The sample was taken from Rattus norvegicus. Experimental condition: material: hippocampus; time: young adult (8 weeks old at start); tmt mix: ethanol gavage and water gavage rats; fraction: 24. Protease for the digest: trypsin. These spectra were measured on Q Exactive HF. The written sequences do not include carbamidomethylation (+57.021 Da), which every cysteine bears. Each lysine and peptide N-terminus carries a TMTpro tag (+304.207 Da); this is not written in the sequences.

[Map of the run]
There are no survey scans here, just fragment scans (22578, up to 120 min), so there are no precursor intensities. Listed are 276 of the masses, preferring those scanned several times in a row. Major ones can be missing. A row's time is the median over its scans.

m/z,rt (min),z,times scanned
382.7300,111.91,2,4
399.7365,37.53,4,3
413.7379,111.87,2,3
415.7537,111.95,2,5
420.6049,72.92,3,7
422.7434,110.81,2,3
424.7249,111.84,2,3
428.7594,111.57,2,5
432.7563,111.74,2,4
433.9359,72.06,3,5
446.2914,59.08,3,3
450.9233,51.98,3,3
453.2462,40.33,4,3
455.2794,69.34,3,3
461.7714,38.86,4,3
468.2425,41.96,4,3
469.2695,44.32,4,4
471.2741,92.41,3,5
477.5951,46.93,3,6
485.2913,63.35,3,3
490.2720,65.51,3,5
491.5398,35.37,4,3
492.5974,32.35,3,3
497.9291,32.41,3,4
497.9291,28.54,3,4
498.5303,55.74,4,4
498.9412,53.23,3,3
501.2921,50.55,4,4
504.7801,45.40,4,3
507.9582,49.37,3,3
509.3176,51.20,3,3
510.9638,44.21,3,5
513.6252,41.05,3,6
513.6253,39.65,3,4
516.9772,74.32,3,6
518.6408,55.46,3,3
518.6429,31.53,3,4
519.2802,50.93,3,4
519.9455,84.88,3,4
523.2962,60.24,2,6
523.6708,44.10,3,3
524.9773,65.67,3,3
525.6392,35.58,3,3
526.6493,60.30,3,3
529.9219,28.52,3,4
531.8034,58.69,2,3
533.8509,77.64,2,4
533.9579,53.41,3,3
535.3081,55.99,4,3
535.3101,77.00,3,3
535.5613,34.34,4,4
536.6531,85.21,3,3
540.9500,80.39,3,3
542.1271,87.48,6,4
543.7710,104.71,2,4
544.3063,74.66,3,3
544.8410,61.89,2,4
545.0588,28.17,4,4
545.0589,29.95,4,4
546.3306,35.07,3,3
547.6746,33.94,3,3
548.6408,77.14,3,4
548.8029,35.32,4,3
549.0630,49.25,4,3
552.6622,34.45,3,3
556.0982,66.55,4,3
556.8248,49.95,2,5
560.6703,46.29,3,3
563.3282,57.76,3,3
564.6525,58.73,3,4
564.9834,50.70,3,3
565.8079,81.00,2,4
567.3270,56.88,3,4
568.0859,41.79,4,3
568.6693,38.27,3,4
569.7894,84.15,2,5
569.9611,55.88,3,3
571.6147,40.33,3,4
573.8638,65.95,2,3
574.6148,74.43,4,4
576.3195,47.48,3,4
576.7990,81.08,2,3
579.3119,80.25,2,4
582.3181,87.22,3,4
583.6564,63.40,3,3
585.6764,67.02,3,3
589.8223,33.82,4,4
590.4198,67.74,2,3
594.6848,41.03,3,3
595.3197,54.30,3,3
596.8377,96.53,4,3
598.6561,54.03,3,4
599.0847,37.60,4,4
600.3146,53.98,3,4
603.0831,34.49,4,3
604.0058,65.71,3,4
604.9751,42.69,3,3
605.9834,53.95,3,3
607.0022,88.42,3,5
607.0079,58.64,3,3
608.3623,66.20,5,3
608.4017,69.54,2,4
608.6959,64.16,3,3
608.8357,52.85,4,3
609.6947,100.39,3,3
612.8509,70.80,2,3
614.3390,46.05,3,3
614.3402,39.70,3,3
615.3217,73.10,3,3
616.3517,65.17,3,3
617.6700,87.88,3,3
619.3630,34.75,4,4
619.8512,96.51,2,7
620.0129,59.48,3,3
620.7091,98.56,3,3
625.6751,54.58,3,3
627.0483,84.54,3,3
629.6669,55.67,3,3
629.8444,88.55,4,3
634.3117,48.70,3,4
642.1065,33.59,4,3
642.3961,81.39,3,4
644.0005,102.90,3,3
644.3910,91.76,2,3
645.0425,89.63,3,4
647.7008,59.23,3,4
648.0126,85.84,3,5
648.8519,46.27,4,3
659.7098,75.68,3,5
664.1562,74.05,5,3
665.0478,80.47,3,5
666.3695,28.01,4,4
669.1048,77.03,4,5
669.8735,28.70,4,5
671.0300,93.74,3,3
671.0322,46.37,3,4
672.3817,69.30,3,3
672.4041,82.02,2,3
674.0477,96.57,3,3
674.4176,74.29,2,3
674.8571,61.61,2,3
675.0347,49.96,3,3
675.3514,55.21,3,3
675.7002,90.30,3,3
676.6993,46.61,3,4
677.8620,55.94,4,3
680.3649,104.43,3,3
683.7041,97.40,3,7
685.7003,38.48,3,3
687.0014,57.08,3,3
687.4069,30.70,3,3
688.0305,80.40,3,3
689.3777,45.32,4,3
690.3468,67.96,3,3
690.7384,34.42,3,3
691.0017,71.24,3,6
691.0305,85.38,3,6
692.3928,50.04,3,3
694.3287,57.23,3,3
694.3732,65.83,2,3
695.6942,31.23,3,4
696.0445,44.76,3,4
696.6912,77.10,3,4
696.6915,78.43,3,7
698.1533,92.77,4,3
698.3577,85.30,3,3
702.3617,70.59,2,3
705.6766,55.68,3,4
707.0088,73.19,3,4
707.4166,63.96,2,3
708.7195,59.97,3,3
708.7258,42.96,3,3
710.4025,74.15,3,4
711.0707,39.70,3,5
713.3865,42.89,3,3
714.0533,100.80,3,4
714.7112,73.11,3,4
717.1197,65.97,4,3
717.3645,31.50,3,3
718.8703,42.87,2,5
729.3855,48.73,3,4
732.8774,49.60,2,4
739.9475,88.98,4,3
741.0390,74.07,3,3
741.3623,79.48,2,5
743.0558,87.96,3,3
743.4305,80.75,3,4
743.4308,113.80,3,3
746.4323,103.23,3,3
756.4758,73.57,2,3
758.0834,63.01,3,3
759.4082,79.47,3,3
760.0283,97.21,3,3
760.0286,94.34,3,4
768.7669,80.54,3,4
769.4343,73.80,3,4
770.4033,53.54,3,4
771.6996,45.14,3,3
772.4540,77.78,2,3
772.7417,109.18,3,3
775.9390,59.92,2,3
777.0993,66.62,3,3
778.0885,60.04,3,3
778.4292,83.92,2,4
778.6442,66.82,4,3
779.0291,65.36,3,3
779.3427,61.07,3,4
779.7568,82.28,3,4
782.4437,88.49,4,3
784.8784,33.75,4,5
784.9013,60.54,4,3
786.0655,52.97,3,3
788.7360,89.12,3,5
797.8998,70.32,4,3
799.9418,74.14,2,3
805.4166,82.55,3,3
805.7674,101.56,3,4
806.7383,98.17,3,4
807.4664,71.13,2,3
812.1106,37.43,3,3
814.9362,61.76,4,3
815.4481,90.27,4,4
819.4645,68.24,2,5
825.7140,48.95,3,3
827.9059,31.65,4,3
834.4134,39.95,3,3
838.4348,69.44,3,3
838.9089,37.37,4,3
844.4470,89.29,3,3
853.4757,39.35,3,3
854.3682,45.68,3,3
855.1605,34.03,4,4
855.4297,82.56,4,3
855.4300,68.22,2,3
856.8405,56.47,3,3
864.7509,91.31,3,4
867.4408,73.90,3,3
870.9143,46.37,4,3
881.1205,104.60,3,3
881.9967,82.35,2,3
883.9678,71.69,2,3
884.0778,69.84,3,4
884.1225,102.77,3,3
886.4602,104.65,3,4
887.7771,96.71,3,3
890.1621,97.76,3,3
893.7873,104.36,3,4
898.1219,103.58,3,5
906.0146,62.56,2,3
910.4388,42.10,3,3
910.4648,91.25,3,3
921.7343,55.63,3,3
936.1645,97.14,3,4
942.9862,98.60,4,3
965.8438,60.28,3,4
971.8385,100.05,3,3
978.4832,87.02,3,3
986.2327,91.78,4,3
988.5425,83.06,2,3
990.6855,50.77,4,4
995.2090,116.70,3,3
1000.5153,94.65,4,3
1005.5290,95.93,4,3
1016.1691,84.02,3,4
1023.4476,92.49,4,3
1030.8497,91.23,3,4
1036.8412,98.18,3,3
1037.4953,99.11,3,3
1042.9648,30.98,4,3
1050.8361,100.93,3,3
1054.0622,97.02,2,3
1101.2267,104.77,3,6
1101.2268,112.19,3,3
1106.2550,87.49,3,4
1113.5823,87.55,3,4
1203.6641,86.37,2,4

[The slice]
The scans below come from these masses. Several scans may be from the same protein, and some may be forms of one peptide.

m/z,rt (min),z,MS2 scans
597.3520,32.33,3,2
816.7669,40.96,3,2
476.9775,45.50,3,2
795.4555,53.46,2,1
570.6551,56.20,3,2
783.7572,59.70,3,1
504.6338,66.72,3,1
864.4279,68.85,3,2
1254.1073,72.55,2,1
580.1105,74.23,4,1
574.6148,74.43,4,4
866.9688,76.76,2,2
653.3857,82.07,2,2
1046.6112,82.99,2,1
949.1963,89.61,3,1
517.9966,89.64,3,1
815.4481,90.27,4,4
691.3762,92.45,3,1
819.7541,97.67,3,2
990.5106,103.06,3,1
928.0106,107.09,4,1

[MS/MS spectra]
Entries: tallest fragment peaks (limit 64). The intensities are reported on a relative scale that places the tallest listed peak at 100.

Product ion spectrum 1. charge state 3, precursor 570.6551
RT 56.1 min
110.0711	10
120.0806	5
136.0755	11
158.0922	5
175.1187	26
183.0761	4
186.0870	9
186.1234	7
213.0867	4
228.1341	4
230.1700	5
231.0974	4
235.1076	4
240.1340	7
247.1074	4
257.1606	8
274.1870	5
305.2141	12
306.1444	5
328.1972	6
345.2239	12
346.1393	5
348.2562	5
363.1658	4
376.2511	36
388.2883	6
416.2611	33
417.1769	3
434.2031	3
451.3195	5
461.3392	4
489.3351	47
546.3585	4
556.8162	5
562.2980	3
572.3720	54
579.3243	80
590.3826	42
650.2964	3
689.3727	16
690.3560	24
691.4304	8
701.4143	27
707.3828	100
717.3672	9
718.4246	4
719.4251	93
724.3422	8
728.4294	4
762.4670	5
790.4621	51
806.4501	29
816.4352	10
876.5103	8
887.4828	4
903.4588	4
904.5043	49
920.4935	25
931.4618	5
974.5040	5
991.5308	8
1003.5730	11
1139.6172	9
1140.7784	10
First choice: ALTEANVQYAAVR
Reliability: 99%
Lower-ranked matches: none
Peaks accounted for: 136.0755 = immonium Y | 158.0922 = y1-NH3 | 175.1187 = y1 | 186.0870 = int(AN) | 213.0867 = int(TE-H2O) | 228.1341 = int(VQ) | 231.0974 = int(TE) | 235.1076 = int(YA) | 257.1606 = y2-NH3 | 274.1870 = y2 | 305.2141 = intact tag | 306.1444 = int(YAA) | 328.1972 = y3-NH3 | 345.2239 = y3 | 348.2562 = a1 | 363.1658 = int(QYA) | 376.2511 = b1 | 416.2611 = y4 | 434.2031 = int(QYAA) | 461.3392 = a2 | 489.3351 = b2 | 562.2980 = y5-NH3 | 572.3720 = b3-H2O | 579.3243 = y5 | 590.3826 = b3 | 690.3560 = y6-NH3 | 691.4304 = a4 | 701.4143 = b4-H2O | 707.3828 = y6 | 719.4251 = b4 | 762.4670 = a5 | 790.4621 = b5 | 806.4501 = y7 | 876.5103 = a6 | 887.4828 = b6-NH3 | 903.4588 = y8-NH3 | 904.5043 = b6 | 920.4935 = y8 | 974.5040 = y9-NH3 | 991.5308 = y9 | 1003.5730 = b7

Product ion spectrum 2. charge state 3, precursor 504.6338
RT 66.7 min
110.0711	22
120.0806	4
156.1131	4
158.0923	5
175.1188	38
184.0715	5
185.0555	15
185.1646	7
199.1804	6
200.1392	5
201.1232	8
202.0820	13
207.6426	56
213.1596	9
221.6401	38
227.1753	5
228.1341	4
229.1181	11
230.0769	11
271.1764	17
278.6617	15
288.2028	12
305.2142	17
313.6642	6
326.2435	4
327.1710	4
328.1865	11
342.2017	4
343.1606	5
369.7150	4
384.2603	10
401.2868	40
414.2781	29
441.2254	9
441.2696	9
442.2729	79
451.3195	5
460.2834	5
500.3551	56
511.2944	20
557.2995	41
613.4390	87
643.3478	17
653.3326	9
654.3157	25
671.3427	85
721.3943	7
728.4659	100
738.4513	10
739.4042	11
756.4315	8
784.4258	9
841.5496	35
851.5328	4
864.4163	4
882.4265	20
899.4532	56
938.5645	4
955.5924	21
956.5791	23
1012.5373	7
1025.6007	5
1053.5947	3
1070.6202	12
First choice: HN[Deamidated]NLDLVIIR
Reliability: 80%
Lower-ranked matches: HNN[Deamidated]LDLVIIR (prob. 20%)
The peaks do not settle the modification site.
Peaks accounted for under the best match: 110.0711 = immonium H | 158.0923 = y1-NH3 | 175.1188 = y1 | 185.1646 = int(LV-CO) | 199.1804 = int(II-CO) | 200.1392 = int(NL-CO) | 201.1232 = int(LD-CO) | 202.0820 = int(N[Deamidated]N-CO) | 213.1596 = int(LV) | 221.6401 = b1^2 | 227.1753 = int(II) | 228.1341 = int(NL) | 229.1181 = int(LD) | 230.0769 = int(N[Deamidated]N) | 271.1764 = y2-NH3 | 288.2028 = y2 | 305.2142 = intact tag | 326.2435 = int(LVI) | 327.1710 = b3-H2O^2 | 328.1865 = int(DLV) | 342.2017 = int(LDL) | 343.1606 = int(N[Deamidated]NL) | 384.2603 = y3-NH3 | 401.2868 = y3 | 414.2781 = a1 | 441.2254 = b5-H2O^2 | 441.2696 = int(LDLV) | 442.2729 = b1 | 500.3551 = y4 | 557.2995 = b2 | 613.4390 = y5 | 643.3478 = a3 | 653.3326 = b3-H2O | 654.3157 = b3-NH3 | 671.3427 = b3 | 728.4659 = y6 | 756.4315 = a4 | 784.4258 = b4 | 841.5496 = y7 | 882.4265 = b5-NH3 | 899.4532 = b5 | 938.5645 = y8-NH3 | 955.5924 = y8 | 1012.5373 = b6 | 1053.5947 = y9-NH3 | 1070.6202 = y9

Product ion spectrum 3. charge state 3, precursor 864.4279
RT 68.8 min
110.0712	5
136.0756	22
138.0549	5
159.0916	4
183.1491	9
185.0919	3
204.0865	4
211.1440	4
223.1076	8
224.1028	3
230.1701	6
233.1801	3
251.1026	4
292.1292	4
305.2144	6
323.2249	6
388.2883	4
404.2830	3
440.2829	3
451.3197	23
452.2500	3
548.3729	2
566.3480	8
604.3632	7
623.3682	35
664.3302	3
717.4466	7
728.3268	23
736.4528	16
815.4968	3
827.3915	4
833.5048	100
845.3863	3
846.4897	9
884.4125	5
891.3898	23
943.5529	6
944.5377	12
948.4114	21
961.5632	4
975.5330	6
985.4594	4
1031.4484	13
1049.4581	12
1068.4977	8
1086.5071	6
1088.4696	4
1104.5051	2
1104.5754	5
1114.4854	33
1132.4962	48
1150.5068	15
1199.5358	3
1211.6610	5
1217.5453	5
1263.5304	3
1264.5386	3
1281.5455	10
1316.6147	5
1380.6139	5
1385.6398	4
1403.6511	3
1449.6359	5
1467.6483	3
First choice: M[Oxidation]M[Oxidation]EYGTTMVSYQPLGDK
Reliability: 99%
Lower-ranked matches: none
Peaks accounted for: 136.0756 = immonium Y | 183.1491 = int(PL-CO) | 211.1440 = int(PL) | 223.1076 = int(SY-CO) | 251.1026 = int(SY) | 292.1292 = int(YQ) | 305.2144 = intact tag | 451.3197 = y1 | 452.2500 = b1 | 566.3480 = y2 | 623.3682 = y3 | 664.3302 = b3-CH4SO | 728.3268 = b3 | 736.4528 = y4 | 815.4968 = y5-H2O | 827.3915 = b4-CH4SO | 833.5048 = y5 | 884.4125 = b5-CH4SO | 891.3898 = b4 | 943.5529 = y6-H2O | 944.5377 = y6-NH3 | 948.4114 = b5 | 961.5632 = y6 | 985.4594 = b6-CH4SO | 1031.4484 = b6-H2O | 1049.4581 = b6 | 1086.5071 = b7-CH4SO | 1132.4962 = b7-H2O | 1150.5068 = b7 | 1211.6610 = y8 | 1217.5453 = b8-CH4SO | 1263.5304 = b8-H2O | 1264.5386 = b8-H2O isotope | 1281.5455 = b8 | 1316.6147 = b9-CH4SO | 1380.6139 = b9 | 1403.6511 = b10-CH4SO | 1449.6359 = b10-H2O | 1467.6483 = b10

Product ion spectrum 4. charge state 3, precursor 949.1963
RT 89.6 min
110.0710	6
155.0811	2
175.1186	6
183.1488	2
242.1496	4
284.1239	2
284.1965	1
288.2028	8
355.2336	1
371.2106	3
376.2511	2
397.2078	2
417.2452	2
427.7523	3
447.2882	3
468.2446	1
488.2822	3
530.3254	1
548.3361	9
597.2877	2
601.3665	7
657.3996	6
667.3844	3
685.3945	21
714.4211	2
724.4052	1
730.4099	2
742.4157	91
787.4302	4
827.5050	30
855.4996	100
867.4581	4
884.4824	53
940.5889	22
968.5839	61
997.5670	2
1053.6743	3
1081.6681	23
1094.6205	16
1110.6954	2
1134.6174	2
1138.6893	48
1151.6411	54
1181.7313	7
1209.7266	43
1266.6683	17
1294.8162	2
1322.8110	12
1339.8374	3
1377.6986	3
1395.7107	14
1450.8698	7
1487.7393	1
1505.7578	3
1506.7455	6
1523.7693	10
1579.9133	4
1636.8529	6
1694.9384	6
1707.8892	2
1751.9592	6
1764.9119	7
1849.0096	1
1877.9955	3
First choice: AATHGLILGALQEDGPLPGELAELR
Reliability: 99%
Lower-ranked matches: none
Peaks accounted for: 110.0710 = immonium H | 155.0811 = int(GP) | 175.1186 = y1 | 242.1496 = int(LQ) | 284.1239 = int(PGE) | 284.1965 = int(GLI) | 288.2028 = y2 | 355.2336 = int(ILGA) | 376.2511 = b1 | 397.2078 = int(LPGE) | 417.2452 = y3 | 447.2882 = b2 | 468.2446 = int(PGELA) | 488.2822 = y4 | 530.3254 = b3-H2O | 548.3361 = b3 | 597.2877 = int(PGELAE) | 601.3665 = y5 | 657.3996 = a4 | 667.3844 = b4-H2O | 685.3945 = b4 | 714.4211 = a5 | 724.4052 = b5-H2O | 730.4099 = y6 | 742.4157 = b5 | 787.4302 = y7 | 827.5050 = a6 | 855.4996 = b6 | 867.4581 = y8-NH3 | 884.4824 = y8 | 940.5889 = a7 | 968.5839 = b7 | 997.5670 = y9 | 1053.6743 = a8 | 1081.6681 = b8 | 1094.6205 = y10 | 1110.6954 = a9 | 1134.6174 = y11-NH3 | 1138.6893 = b9 | 1151.6411 = y11 | 1181.7313 = a10 | 1209.7266 = b10 | 1266.6683 = y12 | 1294.8162 = a11 | 1322.8110 = b11 | 1377.6986 = y13-H2O | 1395.7107 = y13 | 1450.8698 = b12 | 1505.7578 = y14-H2O | 1506.7455 = y14-NH3 | 1523.7693 = y14 | 1579.9133 = b13 | 1636.8529 = y15 | 1694.9384 = b14 | 1707.8892 = y16 | 1751.9592 = b15 | 1764.9119 = y17 | 1849.0096 = b16 | 1877.9955 = y18

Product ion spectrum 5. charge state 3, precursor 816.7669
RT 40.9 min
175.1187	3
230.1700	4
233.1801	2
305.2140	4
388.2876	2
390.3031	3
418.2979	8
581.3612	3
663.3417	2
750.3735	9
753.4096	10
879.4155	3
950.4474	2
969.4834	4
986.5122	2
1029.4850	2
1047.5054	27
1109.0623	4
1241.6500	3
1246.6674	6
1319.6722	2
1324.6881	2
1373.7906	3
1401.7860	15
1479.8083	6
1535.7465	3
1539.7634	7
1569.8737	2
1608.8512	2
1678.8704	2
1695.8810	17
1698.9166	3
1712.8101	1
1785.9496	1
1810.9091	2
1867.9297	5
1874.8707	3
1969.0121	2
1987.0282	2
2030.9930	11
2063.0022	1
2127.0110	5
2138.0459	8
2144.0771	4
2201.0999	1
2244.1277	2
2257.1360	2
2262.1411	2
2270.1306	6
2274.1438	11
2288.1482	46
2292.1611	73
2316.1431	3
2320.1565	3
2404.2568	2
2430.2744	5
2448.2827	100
First choice: LYGDSEKPAESGGSVTSR
Reliability: 99%
Lower-ranked matches: none
Peaks accounted for: 175.1187 = y1 | 305.2140 = intact tag | 390.3031 = a1 | 418.2979 = b1 | 581.3612 = b2 | 663.3417 = y7 | 750.3735 = y8 | 753.4096 = b4 | 879.4155 = y9 | 950.4474 = y10 | 969.4834 = b6 | 1047.5054 = y11 | 1373.7906 = a7 | 1401.7860 = b7 | 1479.8083 = y12 | 1569.8737 = b9 | 1608.8512 = y13 | 1695.8810 = y14 | 1698.9166 = b10 | 1785.9496 = b11 | 1810.9091 = y15 | 1867.9297 = y16 | 1969.0121 = b14-H2O | 1987.0282 = b14 | 2030.9930 = y17 | 2257.1360 = b17-NH3 | 2448.2827 = p

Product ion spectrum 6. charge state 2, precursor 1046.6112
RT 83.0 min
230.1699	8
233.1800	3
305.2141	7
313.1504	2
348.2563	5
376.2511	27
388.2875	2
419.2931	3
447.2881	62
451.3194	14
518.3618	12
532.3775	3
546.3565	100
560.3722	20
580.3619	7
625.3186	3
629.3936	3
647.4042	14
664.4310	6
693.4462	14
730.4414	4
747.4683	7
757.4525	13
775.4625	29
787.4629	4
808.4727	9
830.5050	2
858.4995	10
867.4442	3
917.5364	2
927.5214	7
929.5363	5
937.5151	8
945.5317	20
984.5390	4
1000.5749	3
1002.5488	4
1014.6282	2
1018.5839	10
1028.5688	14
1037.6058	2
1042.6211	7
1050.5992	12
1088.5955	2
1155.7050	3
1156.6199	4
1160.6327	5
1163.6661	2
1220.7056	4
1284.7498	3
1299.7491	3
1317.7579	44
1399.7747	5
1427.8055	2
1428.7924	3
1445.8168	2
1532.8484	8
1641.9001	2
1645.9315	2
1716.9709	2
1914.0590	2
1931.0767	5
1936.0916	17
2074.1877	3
First choice: AAISQPGILEDLEK
Reliability: 99%
Lower-ranked matches: none
Peaks accounted for: 305.2141 = intact tag | 313.1504 = int(SQP) | 348.2563 = a1 | 376.2511 = b1 | 419.2931 = a2 | 447.2881 = b2 | 451.3194 = y1 | 532.3775 = a3 | 560.3722 = b3 | 580.3619 = y2 | 625.3186 = int(PGILED) | 629.3936 = b4-H2O | 647.4042 = b4 | 693.4462 = y3 | 747.4683 = a5 | 757.4525 = b5-H2O | 775.4625 = b5 | 808.4727 = y4 | 929.5363 = b7 | 937.5151 = y5 | 1014.6282 = a8 | 1037.6058 = p-H2O^2 | 1042.6211 = b8 | 1050.5992 = y6 | 1155.7050 = b9 | 1220.7056 = y8 | 1284.7498 = b10 | 1299.7491 = y9-H2O | 1317.7579 = y9 | 1399.7747 = b11 | 1427.8055 = y10-H2O | 1428.7924 = y10-NH3 | 1445.8168 = y10 | 1532.8484 = y11 | 1641.9001 = b13 | 1645.9315 = y12 | 1716.9709 = y13

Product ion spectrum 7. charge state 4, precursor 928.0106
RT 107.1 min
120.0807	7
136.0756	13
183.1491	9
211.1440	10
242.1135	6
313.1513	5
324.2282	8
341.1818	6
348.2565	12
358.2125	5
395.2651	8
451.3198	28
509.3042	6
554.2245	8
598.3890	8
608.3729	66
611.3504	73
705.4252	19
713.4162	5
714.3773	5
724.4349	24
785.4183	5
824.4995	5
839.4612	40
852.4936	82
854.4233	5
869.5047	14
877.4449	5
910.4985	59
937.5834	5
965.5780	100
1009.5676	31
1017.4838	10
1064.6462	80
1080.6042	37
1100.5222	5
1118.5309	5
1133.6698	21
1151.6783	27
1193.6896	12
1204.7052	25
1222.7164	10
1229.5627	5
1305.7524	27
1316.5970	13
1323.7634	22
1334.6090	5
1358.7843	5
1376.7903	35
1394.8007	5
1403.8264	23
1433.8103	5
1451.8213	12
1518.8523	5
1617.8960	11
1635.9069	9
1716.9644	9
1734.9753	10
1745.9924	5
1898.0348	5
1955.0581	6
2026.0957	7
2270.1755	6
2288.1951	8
First choice: GFVPFLVSATAGTTVYGAFDPLLAVADICK
Reliability: 99%
Lower-ranked matches: none
Peaks accounted for: 120.0807 = immonium F | 136.0756 = immonium Y | 183.1491 = int(PL-CO) | 211.1440 = int(PL) | 324.2282 = int(PLL) | 358.2125 = int(PFL) | 395.2651 = int(PLLA) | 451.3198 = y1 | 509.3042 = b2 | 608.3729 = b3 | 611.3504 = y2 | 705.4252 = b4 | 724.4349 = y3 | 824.4995 = a5 | 839.4612 = y4 | 852.4936 = b5 | 910.4985 = y5 | 937.5834 = a6 | 965.5780 = b6 | 1009.5676 = y6 | 1064.6462 = b7 | 1080.6042 = y7 | 1133.6698 = b8-H2O | 1151.6783 = b8 | 1193.6896 = y8 | 1204.7052 = b9-H2O | 1222.7164 = b9 | 1305.7524 = b10-H2O | 1323.7634 = b10 | 1376.7903 = b11-H2O | 1394.8007 = b11 | 1403.8264 = y10 | 1433.8103 = b12-H2O | 1451.8213 = b12 | 1518.8523 = y11 | 1635.9069 = b14-H2O | 1734.9753 = b15-H2O | 1898.0348 = b16-H2O | 1955.0581 = b17-H2O | 2026.0957 = b18-H2O | 2288.1951 = b20-H2O

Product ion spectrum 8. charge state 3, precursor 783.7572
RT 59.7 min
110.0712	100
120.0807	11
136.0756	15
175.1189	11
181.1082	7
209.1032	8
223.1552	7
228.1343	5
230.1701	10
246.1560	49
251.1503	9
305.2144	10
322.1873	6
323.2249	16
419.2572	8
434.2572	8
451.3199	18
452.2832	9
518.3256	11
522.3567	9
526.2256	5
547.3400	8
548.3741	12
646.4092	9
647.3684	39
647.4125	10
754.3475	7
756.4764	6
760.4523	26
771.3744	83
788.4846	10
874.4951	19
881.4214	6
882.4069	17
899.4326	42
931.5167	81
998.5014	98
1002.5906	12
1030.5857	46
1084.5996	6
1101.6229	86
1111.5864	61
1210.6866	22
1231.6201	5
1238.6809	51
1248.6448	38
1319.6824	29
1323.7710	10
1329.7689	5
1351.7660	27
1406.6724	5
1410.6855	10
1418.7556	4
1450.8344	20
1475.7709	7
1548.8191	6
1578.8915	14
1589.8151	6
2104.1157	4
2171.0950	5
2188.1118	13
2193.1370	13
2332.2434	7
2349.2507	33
First choice: NVELNGVAHLVQPNQADAR
Reliability: 99%
Lower-ranked matches: none
Peaks accounted for: 110.0712 = immonium H | 175.1189 = y1 | 181.1082 = int(AH-CO) | 209.1032 = int(AH) | 223.1552 = int(HL-CO) | 228.1343 = int(LN) | 246.1560 = y2 | 251.1503 = int(HL) | 305.2144 = intact tag | 322.1873 = int(AHL) | 419.2572 = b1 | 518.3256 = b2 | 526.2256 = int(PNQAD) | 647.3684 = b3 | 754.3475 = y7-NH3 | 760.4523 = b4 | 771.3744 = y7 | 874.4951 = b5 | 881.4214 = y8-H2O | 882.4069 = y8-NH3 | 899.4326 = y8 | 931.5167 = b6 | 998.5014 = y9 | 1002.5906 = a7 | 1030.5857 = b7 | 1084.5996 = b8-NH3 | 1101.6229 = b8 | 1111.5864 = y10 | 1210.6866 = a9 | 1231.6201 = y11-NH3 | 1238.6809 = b9 | 1248.6448 = y11 | 1319.6824 = y12 | 1323.7710 = a10 | 1351.7660 = b10 | 1418.7556 = y13 | 1450.8344 = b11 | 1475.7709 = y14 | 1578.8915 = b12 | 1589.8151 = y15 | 2104.1157 = b17 | 2349.2507 = p

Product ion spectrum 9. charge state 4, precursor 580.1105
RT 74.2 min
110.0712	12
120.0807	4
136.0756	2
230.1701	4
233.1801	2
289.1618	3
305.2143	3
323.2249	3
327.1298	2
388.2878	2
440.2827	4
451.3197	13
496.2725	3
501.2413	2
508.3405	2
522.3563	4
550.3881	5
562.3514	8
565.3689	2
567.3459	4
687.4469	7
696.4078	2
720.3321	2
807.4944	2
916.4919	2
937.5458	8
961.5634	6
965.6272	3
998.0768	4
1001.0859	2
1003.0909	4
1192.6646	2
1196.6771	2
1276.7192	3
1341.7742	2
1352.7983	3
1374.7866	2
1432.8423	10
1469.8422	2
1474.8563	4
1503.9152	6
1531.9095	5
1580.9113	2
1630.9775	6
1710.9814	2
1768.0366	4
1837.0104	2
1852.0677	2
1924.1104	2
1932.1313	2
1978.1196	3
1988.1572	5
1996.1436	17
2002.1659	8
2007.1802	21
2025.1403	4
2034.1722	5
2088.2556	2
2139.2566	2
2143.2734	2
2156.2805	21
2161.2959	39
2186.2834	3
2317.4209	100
First choice: unidentified

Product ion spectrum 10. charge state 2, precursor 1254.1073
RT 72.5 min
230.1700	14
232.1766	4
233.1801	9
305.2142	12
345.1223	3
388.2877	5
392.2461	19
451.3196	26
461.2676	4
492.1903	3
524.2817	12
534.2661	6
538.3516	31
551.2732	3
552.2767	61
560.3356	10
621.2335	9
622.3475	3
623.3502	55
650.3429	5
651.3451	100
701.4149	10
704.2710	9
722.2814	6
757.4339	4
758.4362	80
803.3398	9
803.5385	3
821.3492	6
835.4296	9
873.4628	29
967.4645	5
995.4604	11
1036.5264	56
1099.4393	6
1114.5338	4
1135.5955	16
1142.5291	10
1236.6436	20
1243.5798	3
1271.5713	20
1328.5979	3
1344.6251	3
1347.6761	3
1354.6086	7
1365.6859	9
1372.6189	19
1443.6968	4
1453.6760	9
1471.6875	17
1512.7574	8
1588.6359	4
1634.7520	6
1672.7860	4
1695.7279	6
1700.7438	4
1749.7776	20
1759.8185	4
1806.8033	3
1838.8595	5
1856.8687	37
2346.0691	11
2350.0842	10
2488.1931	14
First choice: SCVPSCFETVYDGYSK
Reliability: 99%
Lower-ranked matches: none
Peaks accounted for: 305.2142 = intact tag | 345.1223 = int(PSC) | 392.2461 = b1 | 451.3196 = y1 | 492.1903 = int(PSCF) | 524.2817 = a2 | 534.2661 = b2-H2O | 538.3516 = y2 | 552.2767 = b2 | 621.2335 = int(PSCFE) | 623.3502 = a3 | 651.3451 = b3 | 701.4149 = y3 | 722.2814 = int(PSCFET) | 758.4362 = y4 | 835.4296 = b5 | 873.4628 = y5 | 967.4645 = a6 | 995.4604 = b6 | 1036.5264 = y6 | 1114.5338 = a7 | 1135.5955 = y7 | 1142.5291 = b7 | 1236.6436 = y8 | 1243.5798 = a8 | 1271.5713 = b8 | 1344.6251 = a9 | 1347.6761 = y9-H2O | 1354.6086 = b9-H2O | 1365.6859 = y9 | 1372.6189 = b9 | 1443.6968 = a10 | 1453.6760 = b10-H2O | 1471.6875 = b10 | 1512.7574 = y10 | 1634.7520 = b11 | 1672.7860 = y11 | 1749.7776 = b12 | 1759.8185 = y12 | 1806.8033 = b13 | 1838.8595 = y13-H2O | 1856.8687 = y13

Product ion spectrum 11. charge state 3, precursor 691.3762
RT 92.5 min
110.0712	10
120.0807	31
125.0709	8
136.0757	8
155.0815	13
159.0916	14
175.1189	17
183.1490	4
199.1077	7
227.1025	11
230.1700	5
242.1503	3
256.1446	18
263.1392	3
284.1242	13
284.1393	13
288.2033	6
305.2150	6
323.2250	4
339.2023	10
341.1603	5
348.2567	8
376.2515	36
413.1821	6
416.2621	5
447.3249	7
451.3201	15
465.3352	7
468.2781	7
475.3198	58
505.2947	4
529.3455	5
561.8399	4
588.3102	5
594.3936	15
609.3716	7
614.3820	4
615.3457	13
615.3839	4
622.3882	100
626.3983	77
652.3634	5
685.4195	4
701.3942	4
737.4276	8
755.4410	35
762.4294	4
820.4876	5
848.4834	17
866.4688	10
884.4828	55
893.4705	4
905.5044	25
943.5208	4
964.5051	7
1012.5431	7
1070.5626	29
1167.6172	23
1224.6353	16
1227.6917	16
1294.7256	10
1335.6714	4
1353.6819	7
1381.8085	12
First choice: AVFPEGPWEEPLQLR
Reliability: 99%
Lower-ranked matches: none
Peaks accounted for: 120.0807 = immonium F | 155.0815 = int(GP) | 159.0916 = immonium W | 175.1189 = y1 | 199.1077 = int(PE-CO) | 227.1025 = int(PE) | 242.1503 = int(LQ) | 256.1446 = int(PW-CO) | 284.1242 = int(PEG) | 284.1393 = int(PW) | 288.2033 = y2 | 305.2150 = intact tag | 339.2023 = int(PLQ) | 341.1603 = int(GPW) | 348.2567 = a1 | 376.2515 = b1 | 413.1821 = int(PWE) | 416.2621 = y3 | 447.3249 = a2 | 475.3198 = b2 | 529.3455 = y4 | 594.3936 = a3 | 609.3716 = y5-NH3 | 622.3882 = b3 | 626.3983 = y5 | 737.4276 = y6-H2O | 755.4410 = y6 | 820.4876 = a5 | 848.4834 = b5 | 866.4688 = y7-H2O | 884.4828 = y7 | 905.5044 = b6 | 1070.5626 = y8 | 1167.6172 = y9 | 1224.6353 = y10 | 1335.6714 = y11-H2O | 1353.6819 = y11

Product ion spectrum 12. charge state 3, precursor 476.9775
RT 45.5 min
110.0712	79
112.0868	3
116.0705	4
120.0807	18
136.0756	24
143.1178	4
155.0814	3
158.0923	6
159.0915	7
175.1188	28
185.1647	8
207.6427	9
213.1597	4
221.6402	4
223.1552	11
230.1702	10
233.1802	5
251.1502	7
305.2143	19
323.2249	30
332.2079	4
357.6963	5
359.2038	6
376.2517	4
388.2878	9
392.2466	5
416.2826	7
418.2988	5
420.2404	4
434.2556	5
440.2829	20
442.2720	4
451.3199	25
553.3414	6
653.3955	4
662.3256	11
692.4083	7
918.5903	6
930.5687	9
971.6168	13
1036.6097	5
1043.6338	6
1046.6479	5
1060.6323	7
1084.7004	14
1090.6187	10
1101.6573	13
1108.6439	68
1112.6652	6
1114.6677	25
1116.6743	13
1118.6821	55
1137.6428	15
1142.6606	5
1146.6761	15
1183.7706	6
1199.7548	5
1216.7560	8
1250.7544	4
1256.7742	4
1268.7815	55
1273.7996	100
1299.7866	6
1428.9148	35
First choice: KSFLVAR
Reliability: 90%
Lower-ranked matches: none
Peaks accounted for: 112.0868 = immonium R-NH3 | 120.0807 = immonium F | 158.0923 = y1-NH3 | 175.1188 = y1 | 305.2143 = intact tag | 692.4083 = y6 | 971.6168 = b3 | 1084.7004 = b4 | 1183.7706 = b5 | 1428.9148 = p

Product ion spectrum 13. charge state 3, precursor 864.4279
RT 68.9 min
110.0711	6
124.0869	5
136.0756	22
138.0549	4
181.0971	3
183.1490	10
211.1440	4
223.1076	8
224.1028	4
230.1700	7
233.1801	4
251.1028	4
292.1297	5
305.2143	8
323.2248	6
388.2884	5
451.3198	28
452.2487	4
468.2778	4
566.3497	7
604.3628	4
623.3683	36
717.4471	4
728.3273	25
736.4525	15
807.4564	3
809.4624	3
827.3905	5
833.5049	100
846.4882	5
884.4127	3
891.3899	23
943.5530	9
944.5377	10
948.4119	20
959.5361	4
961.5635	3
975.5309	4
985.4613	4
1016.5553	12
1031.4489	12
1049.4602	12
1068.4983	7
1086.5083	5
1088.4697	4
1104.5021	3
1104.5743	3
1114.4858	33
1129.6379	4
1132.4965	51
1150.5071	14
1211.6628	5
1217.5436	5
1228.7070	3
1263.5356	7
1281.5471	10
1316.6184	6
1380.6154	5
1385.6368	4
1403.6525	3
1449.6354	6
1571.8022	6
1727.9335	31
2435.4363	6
Same precursor as scan 3 and at about the same time. Recurring here: scan 3's b9, y1, y2, y3, y4, y5, y6 and y8.
First choice: M[Oxidation]M[Oxidation]EYGTTMVSYQPLGDK
Reliability: 99%
Lower-ranked matches: none
Peaks accounted for: 136.0756 = immonium Y | 183.1490 = int(PL-CO) | 211.1440 = int(PL) | 223.1076 = int(SY-CO) | 251.1028 = int(SY) | 292.1297 = int(YQ) | 305.2143 = intact tag | 451.3198 = y1 | 452.2487 = b1 | 566.3497 = y2 | 623.3683 = y3 | 728.3273 = b3 | 736.4525 = y4 | 827.3905 = b4-CH4SO | 833.5049 = y5 | 884.4127 = b5-CH4SO | 891.3899 = b4 | 943.5530 = y6-H2O | 944.5377 = y6-NH3 | 948.4119 = b5 | 961.5635 = y6 | 985.4613 = b6-CH4SO | 1031.4489 = b6-H2O | 1049.4602 = b6 | 1086.5083 = b7-CH4SO | 1132.4965 = b7-H2O | 1150.5071 = b7 | 1211.6628 = y8 | 1217.5436 = b8-CH4SO | 1263.5356 = b8-H2O | 1281.5471 = b8 | 1316.6184 = b9-CH4SO | 1380.6154 = b9 | 1403.6525 = b10-CH4SO | 1449.6354 = b10-H2O

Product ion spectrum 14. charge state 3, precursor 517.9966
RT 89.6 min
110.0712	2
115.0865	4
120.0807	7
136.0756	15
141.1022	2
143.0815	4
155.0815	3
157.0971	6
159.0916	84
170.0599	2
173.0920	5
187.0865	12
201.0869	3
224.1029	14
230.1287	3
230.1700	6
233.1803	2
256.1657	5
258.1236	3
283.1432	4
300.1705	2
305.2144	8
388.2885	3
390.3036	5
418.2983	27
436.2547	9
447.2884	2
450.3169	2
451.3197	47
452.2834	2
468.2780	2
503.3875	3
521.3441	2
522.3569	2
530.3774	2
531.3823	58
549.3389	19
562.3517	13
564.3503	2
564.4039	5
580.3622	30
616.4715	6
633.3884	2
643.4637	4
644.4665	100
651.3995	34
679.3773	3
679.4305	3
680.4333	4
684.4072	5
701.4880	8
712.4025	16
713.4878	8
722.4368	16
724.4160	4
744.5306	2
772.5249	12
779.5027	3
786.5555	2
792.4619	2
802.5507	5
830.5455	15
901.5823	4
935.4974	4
First choice: LLLWAAEK
Reliability: 99%
Lower-ranked matches: none
Peaks accounted for: 115.0865 = int(AA-CO) | 143.0815 = int(AA) | 159.0916 = immonium W | 173.0920 = int(AE-CO) | 201.0869 = int(AE) | 230.1287 = int(WA-CO) | 258.1236 = int(WA) | 300.1705 = int(LW) | 305.2144 = intact tag | 390.3036 = a1 | 418.2983 = b1 | 451.3197 = y1 | 503.3875 = a2 | 531.3823 = b2 | 562.3517 = y2-H2O | 580.3622 = y2 | 616.4715 = a3 | 633.3884 = y3-H2O | 644.4665 = b3 | 651.3995 = y3 | 722.4368 = y4 | 802.5507 = a4 | 830.5455 = b4 | 901.5823 = b5

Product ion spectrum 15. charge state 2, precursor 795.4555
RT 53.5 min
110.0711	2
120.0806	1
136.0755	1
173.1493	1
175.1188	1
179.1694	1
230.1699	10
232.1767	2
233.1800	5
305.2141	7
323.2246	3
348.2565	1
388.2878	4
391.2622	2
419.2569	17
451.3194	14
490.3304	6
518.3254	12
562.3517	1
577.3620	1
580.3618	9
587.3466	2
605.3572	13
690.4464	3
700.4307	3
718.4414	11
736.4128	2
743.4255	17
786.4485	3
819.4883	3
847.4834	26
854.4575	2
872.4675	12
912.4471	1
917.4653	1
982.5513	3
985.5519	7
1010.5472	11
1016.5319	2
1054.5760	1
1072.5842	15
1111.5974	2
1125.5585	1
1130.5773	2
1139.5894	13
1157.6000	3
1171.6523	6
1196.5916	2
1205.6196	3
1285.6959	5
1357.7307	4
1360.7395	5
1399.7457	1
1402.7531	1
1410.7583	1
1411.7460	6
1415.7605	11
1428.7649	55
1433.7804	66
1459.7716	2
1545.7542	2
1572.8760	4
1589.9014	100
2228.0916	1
First choice: NVSLEYEK
Reliability: 99%
Lower-ranked matches: none
Peaks accounted for: 136.0755 = immonium Y | 305.2141 = intact tag | 391.2622 = a1 | 419.2569 = b1 | 451.3194 = y1 | 490.3304 = a2 | 518.3254 = b2 | 562.3517 = y2-H2O | 577.3620 = a3 | 580.3618 = y2 | 587.3466 = b3-H2O | 605.3572 = b3 | 690.4464 = a4 | 700.4307 = b4-H2O | 718.4414 = b4 | 743.4255 = y3 | 786.4485 = p-H2O^2 | 819.4883 = a5 | 847.4834 = b5 | 854.4575 = y4-H2O | 872.4675 = y4 | 982.5513 = a6 | 985.5519 = y5 | 1010.5472 = b6 | 1054.5760 = y6-H2O | 1072.5842 = y6 | 1111.5974 = a7 | 1139.5894 = b7 | 1171.6523 = y7 | 1589.9014 = p

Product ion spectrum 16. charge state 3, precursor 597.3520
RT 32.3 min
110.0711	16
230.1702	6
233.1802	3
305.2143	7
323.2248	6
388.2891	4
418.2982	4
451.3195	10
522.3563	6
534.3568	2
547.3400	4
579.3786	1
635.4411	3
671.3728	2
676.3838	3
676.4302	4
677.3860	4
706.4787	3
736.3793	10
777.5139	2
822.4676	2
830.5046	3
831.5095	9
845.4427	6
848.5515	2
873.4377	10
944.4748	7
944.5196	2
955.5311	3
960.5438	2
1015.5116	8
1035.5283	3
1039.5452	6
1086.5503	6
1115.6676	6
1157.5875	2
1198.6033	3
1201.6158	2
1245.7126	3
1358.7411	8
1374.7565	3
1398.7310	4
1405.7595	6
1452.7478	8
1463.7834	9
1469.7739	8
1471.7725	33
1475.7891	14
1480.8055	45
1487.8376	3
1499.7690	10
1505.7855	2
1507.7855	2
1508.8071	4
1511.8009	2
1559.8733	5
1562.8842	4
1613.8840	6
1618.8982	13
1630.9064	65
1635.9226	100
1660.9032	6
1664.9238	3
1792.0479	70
First choice: LEEQRPGPQK
Reliability: 90%
Lower-ranked matches: none
Peaks accounted for: 305.2143 = intact tag | 418.2982 = b1 | 451.3195 = y1 | 547.3400 = b2 | 579.3786 = y2 | 676.3838 = b3 | 676.4302 = y3 | 830.5046 = y5 | 960.5438 = b5

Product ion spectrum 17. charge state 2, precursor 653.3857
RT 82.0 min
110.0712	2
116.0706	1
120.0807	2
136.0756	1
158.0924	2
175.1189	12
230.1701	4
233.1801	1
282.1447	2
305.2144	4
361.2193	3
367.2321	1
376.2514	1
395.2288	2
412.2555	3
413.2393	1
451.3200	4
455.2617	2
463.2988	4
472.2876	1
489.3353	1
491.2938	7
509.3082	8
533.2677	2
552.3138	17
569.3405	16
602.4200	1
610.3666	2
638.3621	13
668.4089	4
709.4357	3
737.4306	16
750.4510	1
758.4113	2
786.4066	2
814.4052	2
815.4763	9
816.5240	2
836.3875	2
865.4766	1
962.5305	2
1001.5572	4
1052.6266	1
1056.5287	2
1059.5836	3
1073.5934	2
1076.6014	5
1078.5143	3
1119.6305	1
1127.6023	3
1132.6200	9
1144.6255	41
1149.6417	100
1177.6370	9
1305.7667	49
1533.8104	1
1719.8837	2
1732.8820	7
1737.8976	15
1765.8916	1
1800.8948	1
First choice: WFVPPSLR
Reliability: 99%
Lower-ranked matches: none
Peaks accounted for: 120.0807 = immonium F | 158.0924 = y1-NH3 | 175.1189 = y1 | 282.1447 = int(PPS) | 305.2144 = intact tag | 395.2288 = int(PPSL) | 455.2617 = y4-NH3 | 463.2988 = a1 | 472.2876 = y4 | 491.2938 = b1 | 552.3138 = y5-NH3 | 569.3405 = y5 | 610.3666 = a2 | 638.3621 = b2 | 668.4089 = y6 | 709.4357 = a3 | 737.4306 = b3 | 815.4763 = y7 | 1305.7667 = p

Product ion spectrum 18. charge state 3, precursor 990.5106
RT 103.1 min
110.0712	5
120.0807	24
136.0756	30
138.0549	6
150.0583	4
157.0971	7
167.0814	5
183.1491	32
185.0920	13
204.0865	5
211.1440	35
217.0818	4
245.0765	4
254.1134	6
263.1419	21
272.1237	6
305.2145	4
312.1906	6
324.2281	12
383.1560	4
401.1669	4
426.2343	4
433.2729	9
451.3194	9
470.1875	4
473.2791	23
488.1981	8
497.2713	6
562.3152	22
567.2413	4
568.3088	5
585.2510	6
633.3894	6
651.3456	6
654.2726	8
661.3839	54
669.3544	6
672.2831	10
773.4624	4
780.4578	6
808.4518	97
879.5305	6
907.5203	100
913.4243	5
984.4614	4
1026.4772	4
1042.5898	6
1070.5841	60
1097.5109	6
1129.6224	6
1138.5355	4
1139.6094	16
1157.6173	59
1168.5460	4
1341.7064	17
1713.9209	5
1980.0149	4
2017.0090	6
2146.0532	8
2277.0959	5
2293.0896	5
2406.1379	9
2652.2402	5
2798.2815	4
First choice: QEVFVYSPSPSSESPSLGAAATPIIM
Reliability: 90%
Lower-ranked matches: none
Peaks accounted for: 120.0807 = immonium F | 136.0756 = immonium Y | 150.0583 = y1 | 157.0971 = int(SP-CO) | 167.0814 = int(SP-H2O) | 183.1491 = int(PI-CO) | 185.0920 = int(SP) | 211.1440 = int(PI) | 217.0818 = int(SE) | 254.1134 = int(SPS-H2O) | 263.1419 = y2 | 272.1237 = int(SPS) | 305.2145 = intact tag | 312.1906 = int(TPI) | 324.2281 = int(PII) | 401.1669 = int(PSSE) | 426.2343 = int(PSLGA) | 433.2729 = b1 | 473.2791 = y4 | 488.1981 = int(PSSES) | 497.2713 = int(PSLGAA) | 562.3152 = b2 | 585.2510 = int(PSPSSE) | 633.3894 = a3 | 661.3839 = b3 | 780.4578 = a4 | 808.4518 = b4 | 879.5305 = a5 | 907.5203 = b5 | 1042.5898 = a6 | 1070.5841 = b6 | 1129.6224 = a7 | 1139.6094 = b7-H2O | 1157.6173 = b7 | 1341.7064 = b9

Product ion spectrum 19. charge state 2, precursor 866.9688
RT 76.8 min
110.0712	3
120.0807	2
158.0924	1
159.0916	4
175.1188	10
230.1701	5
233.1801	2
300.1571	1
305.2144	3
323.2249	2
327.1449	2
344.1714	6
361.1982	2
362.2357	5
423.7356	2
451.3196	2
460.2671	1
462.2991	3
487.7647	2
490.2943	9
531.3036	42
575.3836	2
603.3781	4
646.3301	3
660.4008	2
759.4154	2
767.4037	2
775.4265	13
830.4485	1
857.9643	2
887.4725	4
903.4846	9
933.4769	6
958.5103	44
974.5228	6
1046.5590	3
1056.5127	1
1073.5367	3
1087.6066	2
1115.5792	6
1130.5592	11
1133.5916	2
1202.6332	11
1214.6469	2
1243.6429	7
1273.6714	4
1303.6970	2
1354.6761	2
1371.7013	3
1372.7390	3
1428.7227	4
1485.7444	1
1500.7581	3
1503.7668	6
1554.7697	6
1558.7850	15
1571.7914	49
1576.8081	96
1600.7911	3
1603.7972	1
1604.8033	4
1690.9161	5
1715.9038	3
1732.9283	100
First choice: GQLGDAGALDAVWR
Reliability: 99%
Lower-ranked matches: none
Peaks accounted for: 158.0924 = y1-NH3 | 159.0916 = immonium W | 175.1188 = y1 | 300.1571 = int(ALD) | 305.2144 = intact tag | 344.1714 = y2-NH3 | 361.1982 = y2 | 362.2357 = b1 | 460.2671 = y3 | 462.2991 = a2 | 490.2943 = b2 | 531.3036 = y4 | 575.3836 = a3 | 603.3781 = b3 | 646.3301 = y5 | 660.4008 = b4 | 759.4154 = y6 | 775.4265 = b5 | 830.4485 = y7 | 857.9643 = p-H2O^2 | 887.4725 = y8 | 903.4846 = b7 | 958.5103 = y9 | 974.5228 = b8 | 1056.5127 = y10-NH3 | 1073.5367 = y10 | 1087.6066 = b9 | 1130.5592 = y11 | 1202.6332 = b10 | 1243.6429 = y12 | 1273.6714 = b11 | 1354.6761 = y13-NH3 | 1371.7013 = y13 | 1372.7390 = b12 | 1732.9283 = p

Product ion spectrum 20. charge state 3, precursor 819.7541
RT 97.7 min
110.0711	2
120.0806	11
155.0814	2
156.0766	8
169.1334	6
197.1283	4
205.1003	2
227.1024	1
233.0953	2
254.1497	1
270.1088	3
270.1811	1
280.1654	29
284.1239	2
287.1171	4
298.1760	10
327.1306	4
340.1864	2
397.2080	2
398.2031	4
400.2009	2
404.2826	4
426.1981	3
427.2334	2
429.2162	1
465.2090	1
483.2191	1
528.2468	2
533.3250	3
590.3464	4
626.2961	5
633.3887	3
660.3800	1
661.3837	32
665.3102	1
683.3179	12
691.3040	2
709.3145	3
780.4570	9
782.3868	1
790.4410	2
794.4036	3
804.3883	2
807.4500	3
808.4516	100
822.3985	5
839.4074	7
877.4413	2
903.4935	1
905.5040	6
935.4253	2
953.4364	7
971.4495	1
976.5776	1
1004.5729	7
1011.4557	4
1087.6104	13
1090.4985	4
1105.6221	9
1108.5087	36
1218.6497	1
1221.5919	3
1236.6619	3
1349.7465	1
First choice: VEGAFPVTMLPGDGVGPELMH
Reliability: 99%
Lower-ranked matches: none
Peaks accounted for: 110.0711 = immonium H | 120.0806 = immonium F | 155.0814 = int(PG) | 156.0766 = y1 | 169.1334 = int(PV-CO) | 197.1283 = int(PV) | 205.1003 = int(TM-CO) | 227.1024 = int(PE) | 233.0953 = int(TM) | 254.1497 = int(VGP) | 270.1088 = int(PGD) | 280.1654 = int(PVT-H2O) | 284.1239 = int(GPE) | 287.1171 = y2 | 298.1760 = int(PVT) | 327.1306 = int(PGDG) | 340.1864 = int(PEL) | 397.2080 = int(GPEL) | 400.2009 = y3 | 404.2826 = b1 | 426.1981 = int(PGDGV) | 429.2162 = int(PVTM) | 483.2191 = int(PGDGVG) | 533.3250 = b2 | 590.3464 = b3 | 626.2961 = y5 | 633.3887 = a4 | 661.3837 = b4 | 665.3102 = y6-H2O | 683.3179 = y6 | 780.4570 = a5 | 782.3868 = y7 | 790.4410 = b5-H2O | 808.4516 = b5 | 839.4074 = y8 | 905.5040 = b6 | 976.5776 = a7 | 1004.5729 = b7 | 1011.4557 = y10 | 1087.6104 = b8-H2O | 1090.4985 = y11-H2O | 1105.6221 = b8 | 1108.5087 = y11 | 1218.6497 = b9-H2O | 1221.5919 = y12 | 1236.6619 = b9 | 1349.7465 = b10

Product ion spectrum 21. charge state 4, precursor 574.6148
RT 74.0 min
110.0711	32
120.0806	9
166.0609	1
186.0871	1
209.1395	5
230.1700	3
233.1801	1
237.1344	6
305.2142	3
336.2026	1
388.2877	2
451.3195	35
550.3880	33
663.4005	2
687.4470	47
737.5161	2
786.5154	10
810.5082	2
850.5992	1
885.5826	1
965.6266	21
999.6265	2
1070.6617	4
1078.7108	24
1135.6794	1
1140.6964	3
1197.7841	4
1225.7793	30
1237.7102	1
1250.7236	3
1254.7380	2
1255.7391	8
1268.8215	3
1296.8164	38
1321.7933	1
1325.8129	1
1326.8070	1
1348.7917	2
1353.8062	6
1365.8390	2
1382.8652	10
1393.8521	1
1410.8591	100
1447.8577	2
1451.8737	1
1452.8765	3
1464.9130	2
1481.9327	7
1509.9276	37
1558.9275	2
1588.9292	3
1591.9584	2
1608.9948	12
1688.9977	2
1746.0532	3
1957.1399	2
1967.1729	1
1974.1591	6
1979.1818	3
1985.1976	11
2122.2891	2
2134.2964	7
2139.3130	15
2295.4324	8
First choice: KLDLFANVVHVK
Reliability: 99%
Lower-ranked matches: none
Peaks accounted for: 110.0711 = immonium H | 120.0806 = immonium F | 186.0871 = int(AN) | 209.1395 = int(VH-CO) | 237.1344 = int(VH) | 305.2142 = intact tag | 336.2026 = int(VVH) | 451.3195 = y1 | 550.3880 = y2 | 687.4470 = y3 | 737.5161 = b1 | 786.5154 = y4 | 850.5992 = b2 | 885.5826 = y5 | 965.6266 = b3 | 999.6265 = y6 | 1070.6617 = y7 | 1078.7108 = b4 | 1197.7841 = a5 | 1225.7793 = b5 | 1268.8215 = a6 | 1296.8164 = b6 | 1382.8652 = a7 | 1410.8591 = b7 | 1481.9327 = a8 | 1509.9276 = b8 | 1558.9275 = y11 | 1591.9584 = b9-NH3 | 1608.9948 = b9 | 1746.0532 = b10 | 2295.4324 = p

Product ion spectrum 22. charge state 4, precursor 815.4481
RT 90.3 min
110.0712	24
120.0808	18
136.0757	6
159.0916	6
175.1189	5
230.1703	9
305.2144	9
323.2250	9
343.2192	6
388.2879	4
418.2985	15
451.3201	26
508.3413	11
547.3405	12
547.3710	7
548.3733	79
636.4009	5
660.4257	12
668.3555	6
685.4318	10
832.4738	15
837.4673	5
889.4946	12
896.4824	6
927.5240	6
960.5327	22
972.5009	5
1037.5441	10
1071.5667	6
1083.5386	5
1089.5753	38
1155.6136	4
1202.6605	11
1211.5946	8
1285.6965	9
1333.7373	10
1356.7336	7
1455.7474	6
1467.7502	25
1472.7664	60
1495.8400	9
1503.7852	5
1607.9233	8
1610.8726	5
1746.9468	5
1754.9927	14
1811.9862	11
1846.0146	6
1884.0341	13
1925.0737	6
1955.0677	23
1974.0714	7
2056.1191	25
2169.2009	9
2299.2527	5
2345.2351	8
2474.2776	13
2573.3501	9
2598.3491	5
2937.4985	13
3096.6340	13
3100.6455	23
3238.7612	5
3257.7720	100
First choice: no confident match

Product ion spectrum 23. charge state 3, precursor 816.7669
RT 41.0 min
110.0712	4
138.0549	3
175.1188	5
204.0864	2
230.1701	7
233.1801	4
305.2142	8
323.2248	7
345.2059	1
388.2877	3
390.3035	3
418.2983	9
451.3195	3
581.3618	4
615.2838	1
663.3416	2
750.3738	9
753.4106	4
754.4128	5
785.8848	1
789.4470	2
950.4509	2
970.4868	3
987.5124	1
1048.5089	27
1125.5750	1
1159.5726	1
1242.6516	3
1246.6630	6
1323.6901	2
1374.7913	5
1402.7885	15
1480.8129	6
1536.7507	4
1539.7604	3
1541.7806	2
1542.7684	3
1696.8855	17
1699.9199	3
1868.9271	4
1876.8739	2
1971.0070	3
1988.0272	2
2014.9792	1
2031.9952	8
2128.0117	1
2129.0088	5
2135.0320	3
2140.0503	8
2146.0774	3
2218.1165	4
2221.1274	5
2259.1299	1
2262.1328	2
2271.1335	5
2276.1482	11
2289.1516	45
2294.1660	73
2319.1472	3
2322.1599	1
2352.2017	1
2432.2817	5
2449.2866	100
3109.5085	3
The same precursor as scan 5 and at about the same time. Recurring here: that scan's b1, b2, b4, y1, y7, y8 and y10.
First choice: LYGDSEKPAESGGSVTSR
Reliability: 90%
Lower-ranked matches: none
Peaks accounted for: 175.1188 = y1 | 305.2142 = intact tag | 390.3035 = a1 | 418.2983 = b1 | 581.3618 = b2 | 663.3416 = y7 | 750.3738 = y8 | 753.4106 = b4 | 950.4509 = y10

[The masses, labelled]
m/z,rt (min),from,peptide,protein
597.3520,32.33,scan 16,LEEQRPGPQK,Rap1gap2
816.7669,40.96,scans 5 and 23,LYGDSEKPAESGGSVTSR,Gad2
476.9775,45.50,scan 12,KSFLVAR,Ptpn23
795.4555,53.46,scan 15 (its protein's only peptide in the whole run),NVSLEYEK,Cct6a (rests on one peptide)
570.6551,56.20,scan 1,ALTEANVQYAAVR,Ptpn23
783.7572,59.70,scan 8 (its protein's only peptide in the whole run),NVELNGVAHLVQPNQADAR,Trmt1 (rests on one peptide)
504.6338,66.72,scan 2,HN[Deamidated]NLDLVIIR (site uncertain),Idh3B
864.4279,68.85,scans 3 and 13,M[Oxidation]M[Oxidation]EYGTTMVSYQPLGDK,Gad2
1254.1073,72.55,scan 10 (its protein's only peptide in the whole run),SCVPSCFETVYDGYSK,Lynx1 (rests on one peptide)
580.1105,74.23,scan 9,no label,-
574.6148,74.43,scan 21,KLDLFANVVHVK,Idh3B
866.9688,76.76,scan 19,GQLGDAGALDAVWR,Ptpn23
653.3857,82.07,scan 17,WFVPPSLR,Gad2 (or a close relative)
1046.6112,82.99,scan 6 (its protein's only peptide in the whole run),AAISQPGILEDLEK,Acp6 (rests on one peptide)
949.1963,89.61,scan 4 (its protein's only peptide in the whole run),AATHGLILGALQEDGPLPGELAELR,Rusf1 (rests on one peptide)
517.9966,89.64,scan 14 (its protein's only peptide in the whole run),LLLWAAEK,Ankrd49 (rests on one peptide)
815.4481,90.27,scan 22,no label,-
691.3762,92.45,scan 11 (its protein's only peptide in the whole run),AVFPEGPWEEPLQLR,Arap1 (rests on one peptide)
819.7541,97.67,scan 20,VEGAFPVTMLPGDGVGPELMH,Idh3B
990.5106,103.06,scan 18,QEVFVYSPSPSSESPSLGAAATPIIM,Rap1gap2
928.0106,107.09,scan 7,GFVPFLVSATAGTTVYGAFDPLLAVADICK,Gad2

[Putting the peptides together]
- Scans 1, 12 and 19: 3 peptides of Tyrosine-protein phosphatase non-receptor type 23 (Ptpn23, O88902). These scans cover residues 24-30, 456-468 and 1046-1059 of its 1499 residues.
- Scans 2, 20 and 21: 3 peptides of Isocitrate dehydrogenase [NAD] subunit beta, mitochondrial (Idh3B, Q68FX0). These scans cover residues 45-65, 135-146 and 155-164 of its 385 residues.
- Scans 3, 5, 7, 13, 17 and 23: 4 peptides of Glutamate decarboxylase 2 (Gad2, Q05683). These scans cover residues 48-65, 326-355, 507-514 and 537-553 of its 585 residues. 1 of the peptides could also come from a close relative.
- Scans 16 and 18: 2 peptides of RAP1 GTPase activating protein 2 (Rap1gap2, A0A8I6AMZ1). These scans cover residues 148-157 and 750-775 of its 808 residues.